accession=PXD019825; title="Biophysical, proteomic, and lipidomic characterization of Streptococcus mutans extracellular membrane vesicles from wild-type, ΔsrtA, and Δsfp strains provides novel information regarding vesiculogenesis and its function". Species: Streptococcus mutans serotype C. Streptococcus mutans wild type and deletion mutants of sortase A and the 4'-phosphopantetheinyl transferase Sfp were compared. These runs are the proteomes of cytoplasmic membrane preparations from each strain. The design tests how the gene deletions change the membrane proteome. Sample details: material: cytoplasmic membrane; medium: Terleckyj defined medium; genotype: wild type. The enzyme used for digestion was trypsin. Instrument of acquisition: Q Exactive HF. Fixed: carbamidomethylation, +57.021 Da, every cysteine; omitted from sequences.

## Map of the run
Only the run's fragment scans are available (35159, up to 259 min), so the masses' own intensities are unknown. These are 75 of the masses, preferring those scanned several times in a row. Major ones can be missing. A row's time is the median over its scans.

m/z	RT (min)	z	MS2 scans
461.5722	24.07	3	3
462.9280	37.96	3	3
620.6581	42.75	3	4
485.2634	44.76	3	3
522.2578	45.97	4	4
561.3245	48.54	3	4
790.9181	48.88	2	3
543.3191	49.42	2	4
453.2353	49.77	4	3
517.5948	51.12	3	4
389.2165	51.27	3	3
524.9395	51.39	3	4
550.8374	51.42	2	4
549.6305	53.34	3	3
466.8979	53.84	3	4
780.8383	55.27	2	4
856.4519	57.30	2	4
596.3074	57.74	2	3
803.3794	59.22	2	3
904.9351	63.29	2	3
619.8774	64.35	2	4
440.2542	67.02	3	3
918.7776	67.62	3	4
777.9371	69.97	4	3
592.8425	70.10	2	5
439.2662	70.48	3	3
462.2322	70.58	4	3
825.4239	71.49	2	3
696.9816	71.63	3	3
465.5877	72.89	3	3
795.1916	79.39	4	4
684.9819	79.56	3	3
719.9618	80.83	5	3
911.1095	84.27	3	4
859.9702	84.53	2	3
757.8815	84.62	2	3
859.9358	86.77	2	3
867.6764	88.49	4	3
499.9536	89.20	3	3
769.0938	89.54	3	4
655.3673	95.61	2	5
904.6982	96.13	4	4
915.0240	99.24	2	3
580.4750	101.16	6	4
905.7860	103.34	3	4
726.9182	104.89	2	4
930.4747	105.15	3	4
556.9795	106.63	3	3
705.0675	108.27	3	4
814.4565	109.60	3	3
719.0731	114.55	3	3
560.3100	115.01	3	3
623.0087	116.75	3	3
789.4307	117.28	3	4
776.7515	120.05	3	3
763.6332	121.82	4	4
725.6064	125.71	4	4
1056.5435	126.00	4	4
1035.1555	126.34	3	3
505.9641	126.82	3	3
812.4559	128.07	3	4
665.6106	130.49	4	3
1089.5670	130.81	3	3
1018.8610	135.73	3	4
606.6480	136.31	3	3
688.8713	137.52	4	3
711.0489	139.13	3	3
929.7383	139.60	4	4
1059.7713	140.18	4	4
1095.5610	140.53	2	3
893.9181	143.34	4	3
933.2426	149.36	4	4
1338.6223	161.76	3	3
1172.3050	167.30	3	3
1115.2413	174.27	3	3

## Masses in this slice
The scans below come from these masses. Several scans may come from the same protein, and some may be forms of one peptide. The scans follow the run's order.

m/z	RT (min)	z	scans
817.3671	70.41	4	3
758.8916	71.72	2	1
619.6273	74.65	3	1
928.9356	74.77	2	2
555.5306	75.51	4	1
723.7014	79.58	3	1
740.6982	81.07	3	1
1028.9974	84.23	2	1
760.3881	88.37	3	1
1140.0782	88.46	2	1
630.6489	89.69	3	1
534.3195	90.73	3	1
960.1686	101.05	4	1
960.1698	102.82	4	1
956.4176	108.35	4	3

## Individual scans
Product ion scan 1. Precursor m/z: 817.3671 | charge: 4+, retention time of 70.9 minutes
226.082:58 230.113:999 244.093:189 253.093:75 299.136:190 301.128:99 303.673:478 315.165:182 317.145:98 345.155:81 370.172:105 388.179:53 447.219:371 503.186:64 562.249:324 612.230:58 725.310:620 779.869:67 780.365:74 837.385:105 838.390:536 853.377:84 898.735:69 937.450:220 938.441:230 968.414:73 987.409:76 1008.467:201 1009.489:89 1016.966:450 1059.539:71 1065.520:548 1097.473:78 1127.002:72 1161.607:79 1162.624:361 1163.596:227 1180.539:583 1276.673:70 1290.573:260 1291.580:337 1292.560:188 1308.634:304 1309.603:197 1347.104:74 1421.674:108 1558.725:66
Interpreted peaks: 230.113: b2 | 244.093: int(QN(deam)) | 253.093: int(DH) | 299.136: b3-H2O | 301.128: int(WN) | 315.165: y3-H2O | 317.145: b3 | 345.155: int(SAW) | 370.172: b4-H2O | 388.179: b4 | 447.219: y4 | 503.186: int(WNSD) | 562.249: y5 | 725.310: y6 | 779.869: y14++ | 780.365: y14++ iso1 | 837.385: y15++ | 838.390: y7 | 937.450: y8 | 1008.467: y18-NH3++ | 1016.966: y18++ | 1065.520: y10 | 1180.539: y11 | 1290.573: y12-H2O | 1291.580: y12-NH3 | 1347.104: y24++ | 1421.674: y13 | 1558.725: y14
Possible identities:
1. TQSAWNSDSEKPFDDHLQN(deam)GAVLYDNEGK | almost certain, 99%
Source protein: Glucosyltransferase-I (gtfB, P08987)

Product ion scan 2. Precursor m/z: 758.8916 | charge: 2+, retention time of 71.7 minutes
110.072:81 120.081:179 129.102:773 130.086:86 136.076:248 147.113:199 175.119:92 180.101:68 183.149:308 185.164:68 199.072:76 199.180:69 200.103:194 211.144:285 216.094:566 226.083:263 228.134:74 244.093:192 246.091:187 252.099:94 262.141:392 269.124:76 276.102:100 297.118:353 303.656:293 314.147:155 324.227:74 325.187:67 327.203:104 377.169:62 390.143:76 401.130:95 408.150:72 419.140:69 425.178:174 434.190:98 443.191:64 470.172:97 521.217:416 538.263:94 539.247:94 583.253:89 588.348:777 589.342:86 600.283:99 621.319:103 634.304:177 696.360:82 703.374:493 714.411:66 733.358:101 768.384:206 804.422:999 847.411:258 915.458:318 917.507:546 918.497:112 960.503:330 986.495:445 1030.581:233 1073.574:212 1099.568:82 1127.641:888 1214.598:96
Interpreted peaks: 175.119: y1 | 276.102: b3 | 324.227: int(PLI) | 325.187: int(NPL) | 327.203: int(LVN) | 390.143: b4 | 470.172: b5-NH3 | 583.253: b6-NH3 | 588.348: y5 | 600.283: b6 | 703.374: y6 | 804.422: y7 | 917.507: y8 | 1030.581: y9 | 1127.641: y10
Possible identities:
1. SGMNPLITN(deam)SLVNR | highly likely, 95%
Source protein: Glucosyltransferase-I (gtfB, P08987) (or a close relative)

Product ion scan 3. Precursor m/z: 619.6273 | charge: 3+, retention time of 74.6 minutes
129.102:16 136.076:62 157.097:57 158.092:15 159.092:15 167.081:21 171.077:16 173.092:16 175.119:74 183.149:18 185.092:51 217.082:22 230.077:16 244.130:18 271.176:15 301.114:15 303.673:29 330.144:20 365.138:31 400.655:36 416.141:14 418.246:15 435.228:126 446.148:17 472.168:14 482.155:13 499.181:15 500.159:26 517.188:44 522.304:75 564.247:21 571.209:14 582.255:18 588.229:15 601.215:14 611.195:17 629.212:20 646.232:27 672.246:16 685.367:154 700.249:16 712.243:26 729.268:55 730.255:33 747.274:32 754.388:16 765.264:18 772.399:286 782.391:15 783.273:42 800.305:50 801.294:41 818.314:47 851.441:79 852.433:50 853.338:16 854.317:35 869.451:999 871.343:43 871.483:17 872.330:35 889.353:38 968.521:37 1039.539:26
Interpreted peaks: 136.076: Y immonium | 157.097: int(PS-CO) | 158.092: y1-NH3 | 167.081: int(PS-H2O) | 173.092: int(TA) | 175.119: y1 | 185.092: int(PS) | 217.082: b2 | 230.077: int(DN) | 244.130: int(TAA) | 271.176: y2-NH3 | 301.114: int(DNA) | 416.141: int(DDNA) | 418.246: y3-NH3 | 435.228: y7++ | 446.148: b4 | 499.181: b5-H2O | 500.159: b5-NH3 | 517.188: b5 | 522.304: y4 | 582.255: int(PSYSF) | 629.212: b6-NH3 | 646.232: b6 | 685.367: y5 | 729.268: b7-H2O | 730.255: b7-NH3 | 747.274: b7 | 754.388: y6-H2O | 772.399: y6 | 800.305: b8-H2O | 801.294: b8-NH3 | 818.314: b8 | 851.441: y7-H2O | 852.433: y7-NH3 | 869.451: y7 | 871.343: b9-H2O | 872.330: b9-NH3 | 889.353: b9 | 968.521: y8
Possible identities:
1. TDDNAETAAVPSYSFIR | almost certain, 99%
Source protein: Glucosyltransferase-I (gtfB, P08987) (or a close relative)

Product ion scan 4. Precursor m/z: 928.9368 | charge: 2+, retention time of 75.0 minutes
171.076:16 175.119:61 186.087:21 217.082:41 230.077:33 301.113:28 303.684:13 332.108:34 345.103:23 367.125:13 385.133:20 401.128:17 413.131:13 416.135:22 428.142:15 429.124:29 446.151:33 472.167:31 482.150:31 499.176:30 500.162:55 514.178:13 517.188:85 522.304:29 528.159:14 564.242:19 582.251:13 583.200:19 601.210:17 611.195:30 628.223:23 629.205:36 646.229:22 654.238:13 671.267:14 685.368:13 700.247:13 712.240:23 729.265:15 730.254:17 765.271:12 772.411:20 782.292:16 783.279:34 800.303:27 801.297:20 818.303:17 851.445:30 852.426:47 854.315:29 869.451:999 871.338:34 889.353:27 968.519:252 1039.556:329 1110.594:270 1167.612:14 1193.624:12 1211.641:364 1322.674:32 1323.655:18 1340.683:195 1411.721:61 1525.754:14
Same neutral mass as scan 3, in a different charge state and at about the same time. Recurring here: that scan's b5, b6, b9, y1, y4, y5, y7 and y8.
Interpreted peaks: 175.119: y1 | 186.087: int(NA) | 217.082: b2 | 230.077: int(DN) | 301.113: int(DNA) | 332.108: b3 | 345.103: int(DDN) | 428.142: b4-H2O | 429.124: b4-NH3 | 446.151: b4 | 499.176: b5-H2O | 500.162: b5-NH3 | 517.188: b5 | 522.304: y4 | 582.251: int(PSYSF) | 628.223: b6-H2O | 629.205: b6-NH3 | 646.229: b6 | 685.368: y5 | 729.265: b7-H2O | 730.254: b7-NH3 | 800.303: b8-H2O | 801.297: b8-NH3 | 851.445: y7-H2O | 852.426: y7-NH3 | 869.451: y7 | 871.338: b9-H2O | 889.353: b9 | 968.519: y8 | 1039.556: y9 | 1110.594: y10 | 1193.624: y11-H2O | 1211.641: y11 | 1322.674: y12-H2O | 1323.655: y12-NH3 | 1340.683: y12 | 1411.721: y13 | 1525.754: y14
Possible identities:
1. TDDNAETAAVPSYSFIR | almost certain, 99%
Source protein: Glucosyltransferase-I (gtfB, P08987) (or a close relative)

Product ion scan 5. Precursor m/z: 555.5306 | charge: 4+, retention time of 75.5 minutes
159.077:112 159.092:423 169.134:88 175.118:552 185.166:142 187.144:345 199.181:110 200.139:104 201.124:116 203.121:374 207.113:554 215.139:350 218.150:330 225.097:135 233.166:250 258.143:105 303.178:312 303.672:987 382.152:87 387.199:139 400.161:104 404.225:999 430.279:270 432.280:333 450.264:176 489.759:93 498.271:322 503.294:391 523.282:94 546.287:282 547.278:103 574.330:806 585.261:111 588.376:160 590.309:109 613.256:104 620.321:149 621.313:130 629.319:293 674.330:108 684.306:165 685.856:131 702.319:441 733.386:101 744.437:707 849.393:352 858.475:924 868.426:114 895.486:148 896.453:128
Interpreted peaks: 159.077: int(TG) | 159.092: W immonium | 175.118: y1 | 201.124: int(VT) | 258.143: int(VTG) | 303.178: y3 | 387.199: b4 | 400.161: int(FDH) | 404.225: y4 | 489.759: y10-NH3++ | 498.271: y10++ | 503.294: y5 | 547.278: y11-NH3++ | 574.330: y6 | 620.321: y12-H2O++ | 629.319: y12++ | 684.306: b6-H2O | 685.856: y13++ | 702.319: b6 | 744.437: y8 | 849.393: b7 | 858.475: y9
Possible identities:
1. NSKGEWFLFDHNGIAVTGAR | almost certain, 99%
Source protein: a variant or close relative of Glucosyltransferase-I (gtfB, P08987)

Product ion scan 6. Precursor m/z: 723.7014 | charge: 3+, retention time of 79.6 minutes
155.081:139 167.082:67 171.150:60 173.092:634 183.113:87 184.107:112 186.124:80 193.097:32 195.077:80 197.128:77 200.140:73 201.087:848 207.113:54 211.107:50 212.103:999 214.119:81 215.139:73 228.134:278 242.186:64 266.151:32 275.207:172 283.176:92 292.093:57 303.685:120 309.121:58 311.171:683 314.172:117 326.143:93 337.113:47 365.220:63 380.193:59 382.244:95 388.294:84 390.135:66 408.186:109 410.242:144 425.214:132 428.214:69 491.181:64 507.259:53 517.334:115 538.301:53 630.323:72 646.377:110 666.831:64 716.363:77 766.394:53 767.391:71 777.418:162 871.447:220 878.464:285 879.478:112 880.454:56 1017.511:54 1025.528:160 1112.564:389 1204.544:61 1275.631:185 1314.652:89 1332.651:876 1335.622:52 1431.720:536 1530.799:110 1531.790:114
Interpreted peaks: 173.092: a2 | 184.107: int(NP-CO) | 186.124: int(NV-CO) | 200.140: int(IN-CO) | 201.087: b2 | 212.103: int(NP) | 214.119: int(NV) | 228.134: int(IN) | 242.186: int(IK) | 275.207: y2 | 311.171: int(PNV) | 314.172: b3 | 326.143: int(NPN) | 388.294: y3 | 390.135: int(MEE) | 410.242: int(PNVV) | 425.214: int(NPNV) | 428.214: b4 | 491.181: int(TMEE) | 507.259: b5-H2O | 517.334: y4 | 630.323: int(PNVVGY) | 646.377: y5 | 666.831: y11++ | 716.363: y12++ | 777.418: y6 | 871.447: y15++ | 878.464: y7 | 1025.528: y8 | 1112.564: y9 | 1275.631: y10 | 1314.652: y11-H2O | 1332.651: y11 | 1431.720: y12 | 1530.799: y13 | 1531.790: y13 iso1
Possible identities:
1. AEINPNVVGYSFTMEEIKK | almost certain, 99%
Source protein: Glucosyltransferase-I (gtfB, P08987) (or a close relative)

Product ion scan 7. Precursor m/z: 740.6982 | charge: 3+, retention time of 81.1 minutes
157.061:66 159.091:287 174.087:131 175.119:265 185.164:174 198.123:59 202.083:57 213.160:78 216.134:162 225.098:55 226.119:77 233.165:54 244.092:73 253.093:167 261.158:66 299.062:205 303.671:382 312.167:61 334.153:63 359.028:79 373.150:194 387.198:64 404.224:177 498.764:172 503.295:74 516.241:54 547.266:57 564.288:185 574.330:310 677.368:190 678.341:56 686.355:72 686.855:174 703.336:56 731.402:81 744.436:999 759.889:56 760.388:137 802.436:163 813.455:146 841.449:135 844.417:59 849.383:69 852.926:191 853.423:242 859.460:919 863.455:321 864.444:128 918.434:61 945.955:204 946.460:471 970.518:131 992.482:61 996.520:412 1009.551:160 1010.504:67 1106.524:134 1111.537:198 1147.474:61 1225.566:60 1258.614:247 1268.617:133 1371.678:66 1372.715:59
Relative to scan 5, this peptide measures about 0.98 Da heavier. Shared peaks include scan 5's b4, b7, y1, y4, y5, y6 and y8. Shifted by that mass, divided by the ion's charge: that scan's y9 to 859.460, y10++ to 498.764, y13++ to 686.355.
Interpreted peaks: 159.091: W immonium | 174.087: a2 | 175.119: y1 | 198.123: int(SK-H2O) | 202.083: b2 | 216.134: int(SK) | 225.098: int(DH-CO) | 233.165: int(FL-CO) | 253.093: int(DH) | 261.158: int(FL) | 312.167: b3-H2O | 334.153: int(WF) | 373.150: int(GEW) | 387.198: b4 | 404.224: y4 | 498.764: y10++ | 503.295: y5 | 516.241: b5 | 547.266: y11-H2O++ | 574.330: y6 | 686.355: y13++ | 744.436: y8 | 759.889: y14++ | 841.449: y9-H2O | 844.417: y15-NH3++ | 849.383: b7 | 852.926: y15++ | 853.423: y15++ iso1 | 859.460: y9 | 945.955: y17++ | 996.520: y10 | 1111.537: y11 | 1258.614: y12
Possible identities:
1. NSKGEWFLFDHN(deam)GIAVTGAR | almost certain, 99%
Source protein: a variant or close relative of Glucosyltransferase-I (gtfB, P08987)

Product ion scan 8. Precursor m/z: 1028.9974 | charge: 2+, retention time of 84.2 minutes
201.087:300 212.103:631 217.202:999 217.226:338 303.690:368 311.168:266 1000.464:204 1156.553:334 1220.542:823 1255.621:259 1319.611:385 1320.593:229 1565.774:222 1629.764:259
Against scan 6, this peptide measures about 112.10 Da lighter. The peaks in common include that scan's b2. Moved by the same mass: scan 6's y9 to 1000.464 (y8 here), y11 to 1220.542 (y10 here), y12 to 1319.611 (y11 here).
Interpreted peaks: 201.087: b2 | 311.168: int(PNV) | 1000.464: y8 | 1220.542: y10 | 1255.621: y11-CH4SO | 1319.611: y11 | 1565.774: y14-CH4SO | 1629.764: y14
Possible identities:
1. AEINPNVVGYSFTM(ox)EEIK | highly likely, 90%
Source protein: Glucosyltransferase-I (gtfB, P08987) (or a close relative)

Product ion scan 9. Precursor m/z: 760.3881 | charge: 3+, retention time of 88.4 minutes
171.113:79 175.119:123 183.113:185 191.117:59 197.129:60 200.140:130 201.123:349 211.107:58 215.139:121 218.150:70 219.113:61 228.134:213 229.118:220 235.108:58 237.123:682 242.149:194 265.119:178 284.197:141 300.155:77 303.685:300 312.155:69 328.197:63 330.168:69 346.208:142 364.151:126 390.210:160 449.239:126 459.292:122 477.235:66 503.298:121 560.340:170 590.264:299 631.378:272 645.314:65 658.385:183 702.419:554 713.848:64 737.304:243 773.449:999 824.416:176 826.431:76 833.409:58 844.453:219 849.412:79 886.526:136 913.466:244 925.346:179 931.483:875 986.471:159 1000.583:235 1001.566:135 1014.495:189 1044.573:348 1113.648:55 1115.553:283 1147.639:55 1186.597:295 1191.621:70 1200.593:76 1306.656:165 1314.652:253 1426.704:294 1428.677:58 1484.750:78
Interpreted peaks: 200.140: y2-H2O | 201.123: y2-NH3 | 218.150: y2 | 237.123: a2 | 265.119: b2 | 328.197: y3-H2O | 346.208: y3 | 459.292: y4 | 560.340: y5 | 631.378: y6 | 702.419: y7 | 773.449: y8 | 886.526: y9 | 925.346: b8 | 1000.583: y10 | 1113.648: y11
Possible identities:
1. TYDDTSNQLQLNIAAATIQAK | almost certain, 99%
Source protein: Glucosyltransferase-I (gtfB, P08987)

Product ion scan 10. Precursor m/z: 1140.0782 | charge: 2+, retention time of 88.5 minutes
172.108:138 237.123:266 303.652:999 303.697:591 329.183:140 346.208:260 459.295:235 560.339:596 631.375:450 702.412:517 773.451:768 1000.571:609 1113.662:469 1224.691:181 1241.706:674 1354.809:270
Same neutral mass as scan 9, in a different charge state and at about the same time. Recurring here: scan 9's y3, y4, y5, y6, y7, y8, y10 and y11.
Interpreted peaks: 237.123: a2 | 329.183: y3-NH3 | 346.208: y3 | 459.295: y4 | 560.339: y5 | 631.375: y6 | 702.412: y7 | 773.451: y8 | 1000.571: y10 | 1113.662: y11 | 1224.691: y12-NH3 | 1241.706: y12 | 1354.809: y13
Possible identities:
1. TYDDTSNQLQLNIAAATIQAK | almost certain, 99%
Source protein: Glucosyltransferase-I (gtfB, P08987)

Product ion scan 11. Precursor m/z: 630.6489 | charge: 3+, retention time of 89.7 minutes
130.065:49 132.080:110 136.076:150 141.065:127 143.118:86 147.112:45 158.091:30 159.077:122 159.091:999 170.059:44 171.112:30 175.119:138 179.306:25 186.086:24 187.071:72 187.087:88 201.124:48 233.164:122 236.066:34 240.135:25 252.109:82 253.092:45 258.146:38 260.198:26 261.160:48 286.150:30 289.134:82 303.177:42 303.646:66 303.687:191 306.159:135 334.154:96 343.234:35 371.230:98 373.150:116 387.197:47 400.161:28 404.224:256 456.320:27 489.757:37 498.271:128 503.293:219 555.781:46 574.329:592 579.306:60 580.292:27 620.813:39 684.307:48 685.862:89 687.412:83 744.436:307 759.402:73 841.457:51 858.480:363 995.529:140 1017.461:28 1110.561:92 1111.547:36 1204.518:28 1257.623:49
Against scan 5, this peptide measures about 329.17 Da lighter. Shared peaks include scan 5's y3, y4, y5, y6, y8, y9, y10++ and y13++. Shifted by that mass: that scan's b6 to 373.150 (b3 here).
Interpreted peaks: 143.118: int(GI-CO) | 158.091: y1-NH3 | 159.077: a2 | 159.091: W immonium | 171.112: int(GI) | 175.119: y1 | 187.071: b2 | 201.124: int(VT) | 233.164: int(FL-CO) | 240.135: int(VTG-H2O) | 252.109: int(HN) | 253.092: int(DH) | 258.146: int(VTG) | 261.160: int(FL) | 286.150: y3-NH3 | 303.177: y3 | 306.159: int(WF-CO) | 334.154: int(WF) | 373.150: b3 | 387.197: y4-NH3 | 400.161: int(FDH) | 404.224: y4 | 489.757: y10-NH3++ | 498.271: y10++ | 503.293: y5 | 555.781: y11++ | 574.329: y6 | 685.862: y13++ | 687.412: y7 | 744.436: y8 | 759.402: y14++ | 841.457: y9-NH3 | 858.480: y9 | 995.529: y10 | 1110.561: y11 | 1257.623: y12
Possible identities:
1. GEWFLFDHNGIAVTGAR | almost certain, 99%
Source protein: a variant or close relative of Glucosyltransferase-I (gtfB, P08987)

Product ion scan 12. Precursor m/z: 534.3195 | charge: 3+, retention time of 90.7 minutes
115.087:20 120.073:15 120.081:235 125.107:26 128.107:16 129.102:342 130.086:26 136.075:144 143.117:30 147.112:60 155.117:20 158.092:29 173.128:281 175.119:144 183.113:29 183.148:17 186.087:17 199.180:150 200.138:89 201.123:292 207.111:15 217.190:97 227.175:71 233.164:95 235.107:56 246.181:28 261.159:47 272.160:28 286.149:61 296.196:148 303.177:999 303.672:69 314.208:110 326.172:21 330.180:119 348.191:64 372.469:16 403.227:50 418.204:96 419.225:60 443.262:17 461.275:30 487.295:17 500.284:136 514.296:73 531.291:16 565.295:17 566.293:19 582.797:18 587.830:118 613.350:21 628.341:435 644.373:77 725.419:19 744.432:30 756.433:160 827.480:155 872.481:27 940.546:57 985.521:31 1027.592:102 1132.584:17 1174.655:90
Interpreted peaks: 120.081: F immonium | 158.092: y1-NH3 | 173.128: a2 | 175.119: y1 | 183.113: b2-H2O | 199.180: int(LL-CO) | 200.138: int(AK) | 201.123: b2 | 207.111: int(FS-CO) | 227.175: int(LL) | 233.164: int(LF-CO) | 235.107: int(FS) | 261.159: int(LF) | 272.160: int(SLA) | 286.149: y2-NH3 | 296.196: b3-H2O | 303.177: y2 | 314.208: b3 | 326.172: int(PLN(deam)) | 330.180: int(LFS-H2O) | 348.191: int(LFS) | 418.204: y3 | 419.225: int(FSLA) | 461.275: int(SLLF) | 514.296: y9++ | 531.291: y4 | 587.830: y10++ | 628.341: y5 | 644.373: y11++ | 744.432: y13++ | 756.433: y6 | 827.480: y7 | 940.546: y8 | 1027.592: y9 | 1174.655: y10
Possible identities:
1. LSLLFSLAKPLN(deam)QR | almost certain, 99%
Source protein: Glucosyltransferase-I (gtfB, P08987)

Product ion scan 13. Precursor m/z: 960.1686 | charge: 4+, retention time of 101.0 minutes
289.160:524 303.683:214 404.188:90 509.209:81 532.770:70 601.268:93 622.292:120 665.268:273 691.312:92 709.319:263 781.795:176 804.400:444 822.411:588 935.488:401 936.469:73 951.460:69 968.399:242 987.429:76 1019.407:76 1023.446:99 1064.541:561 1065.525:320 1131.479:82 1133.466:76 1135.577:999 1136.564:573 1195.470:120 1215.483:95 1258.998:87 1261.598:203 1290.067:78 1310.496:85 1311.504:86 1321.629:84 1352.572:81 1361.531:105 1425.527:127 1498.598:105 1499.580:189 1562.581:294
Interpreted peaks: 289.160: y2 | 404.188: y3 | 509.209: b5 | 532.770: b10++ | 601.268: y5-CH4SO | 622.292: b6 | 665.268: y5 | 691.312: b7-H2O | 709.319: b7 | 781.795: y13++ | 804.400: b8-H2O | 822.411: b8 | 935.488: b9 | 968.399: y16++ | 1023.446: y8 | 1064.541: b10 | 1131.479: y10-CH4SO | 1135.577: b11 | 1195.470: y10 | 1215.483: y20++ | 1258.998: y21++ | 1310.496: y11 | 1311.504: y11 iso1 | 1321.629: b12 | 1361.531: y12-CH4SO | 1425.527: y12 | 1498.598: y13-CH4SO | 1562.581: y13
Possible identities:
1. AANDHLSILEAWSYDDTPYLHDDGDNMINM(ox)DNR | highly likely, 90%
2. AANDHLSILEAWSYDDTPYLHDDGDNM(ox)INMDNR | less likely, 5%
The fragments leave the site open.
Source protein: a variant or close relative of Glucosyltransferase-I (gtfB, P08987)

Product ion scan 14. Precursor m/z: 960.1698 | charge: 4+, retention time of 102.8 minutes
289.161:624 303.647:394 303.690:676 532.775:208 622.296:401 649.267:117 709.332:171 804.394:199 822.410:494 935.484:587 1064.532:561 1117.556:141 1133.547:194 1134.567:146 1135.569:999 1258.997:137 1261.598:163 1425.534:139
Same precursor as scan 13, but 2 min later. A modification may sit on another residue here, which would move the fragments between the two sites. Recurring here: that scan's b8, b9, b10, b10++, b11, y2, y12 and y21++.
Interpreted peaks: 289.161: y2 | 532.775: b10++ | 622.296: b6 | 649.267: y5 | 709.332: b7 | 804.394: b8-H2O | 822.410: b8 | 935.484: b9 | 1064.532: b10 | 1117.556: b11-H2O | 1135.569: b11 | 1258.997: y21++ | 1425.534: y12
Possible identities:
1. AANDHLSILEAWSYDDTPYLHDDGDNM(ox)INMDNR | highly likely, 85%
Source protein: a variant or close relative of Glucosyltransferase-I (gtfB, P08987)

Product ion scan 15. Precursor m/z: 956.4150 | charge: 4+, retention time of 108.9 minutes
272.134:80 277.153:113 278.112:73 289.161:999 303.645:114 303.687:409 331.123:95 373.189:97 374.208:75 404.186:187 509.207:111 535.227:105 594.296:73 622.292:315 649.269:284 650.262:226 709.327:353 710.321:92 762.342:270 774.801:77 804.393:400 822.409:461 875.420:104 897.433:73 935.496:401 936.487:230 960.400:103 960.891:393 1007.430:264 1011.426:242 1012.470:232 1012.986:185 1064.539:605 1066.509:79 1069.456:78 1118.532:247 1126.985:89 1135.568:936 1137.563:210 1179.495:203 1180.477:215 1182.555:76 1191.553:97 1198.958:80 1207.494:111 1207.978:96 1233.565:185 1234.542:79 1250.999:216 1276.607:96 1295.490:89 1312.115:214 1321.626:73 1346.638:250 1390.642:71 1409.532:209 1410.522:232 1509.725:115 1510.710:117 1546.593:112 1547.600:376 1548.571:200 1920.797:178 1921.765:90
Interpreted peaks: 272.134: y2-NH3 | 277.153: int(YL) | 289.161: y2 | 374.208: int(PYL) | 404.186: y3 | 509.207: b5 | 535.227: y4 | 594.296: a6 | 622.292: b6 | 649.269: y5 | 709.327: b7 | 762.342: y6 | 804.393: b8-H2O | 822.409: b8 | 935.496: b9 | 960.400: y16++ | 1007.430: y8 | 1064.539: b10 | 1118.532: b11-NH3 | 1135.568: b11 | 1179.495: y10 | 1198.958: y20-NH3++ | 1207.494: y20++ | 1250.999: y21++ | 1409.532: y12 | 1546.593: y13 | 1547.600: y13 iso1
Possible identities:
1. AANDHLSILEAWSYDDTPYLHDDGDNMINMDNR isolated at M+1 | less likely, 25%
2. AANDHLSILEAWSYDDTPYLHDDGDN(deam)MINMDNR | less likely, 15%
The extra dalton could be deamidation or an isotope peak.
Source protein: a variant or close relative of Glucosyltransferase-I (gtfB, P08987), if the peptide is right

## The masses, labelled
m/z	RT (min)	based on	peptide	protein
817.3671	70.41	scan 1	TQSAWNSDSEKPFDDHLQN(deam)GAVLYDNEGK	gtfB
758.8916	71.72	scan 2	SGMNPLITN(deam)SLVNR	gtfB (or a close relative)
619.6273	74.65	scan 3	TDDNAETAAVPSYSFIR	gtfB (or a close relative)
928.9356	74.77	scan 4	TDDNAETAAVPSYSFIR	gtfB (or a close relative)
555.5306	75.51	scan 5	NSKGEWFLFDHNGIAVTGAR	a variant or close relative of gtfB
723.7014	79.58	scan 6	AEINPNVVGYSFTMEEIKK	gtfB (or a close relative)
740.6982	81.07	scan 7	NSKGEWFLFDHN(deam)GIAVTGAR	a variant or close relative of gtfB
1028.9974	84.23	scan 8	AEINPNVVGYSFTM(ox)EEIK	gtfB (or a close relative)
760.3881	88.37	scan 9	TYDDTSNQLQLNIAAATIQAK	gtfB
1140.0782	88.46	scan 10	TYDDTSNQLQLNIAAATIQAK	gtfB
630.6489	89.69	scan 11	GEWFLFDHNGIAVTGAR	a variant or close relative of gtfB
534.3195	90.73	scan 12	LSLLFSLAKPLN(deam)QR	gtfB
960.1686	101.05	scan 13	AANDHLSILEAWSYDDTPYLHDDGDNMINM(ox)DNR (site uncertain)	a variant or close relative of gtfB
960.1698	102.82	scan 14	AANDHLSILEAWSYDDTPYLHDDGDNM(ox)INMDNR	a variant or close relative of gtfB
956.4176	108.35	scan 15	AANDHLSILEAWSYDDTPYLHDDGDNMINMDNR isolated at M+1 (only a guess)	a variant or close relative of gtfB, if the peptide is right

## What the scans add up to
- Scans 1, 2, 3, 4, 5, 6, 7, 8, 9, 10, 11, 12, 13 and 14: 10 peptides of Glucosyltransferase-I (gtfB, P08987) or of its close relatives. Scan 15 may belong here too.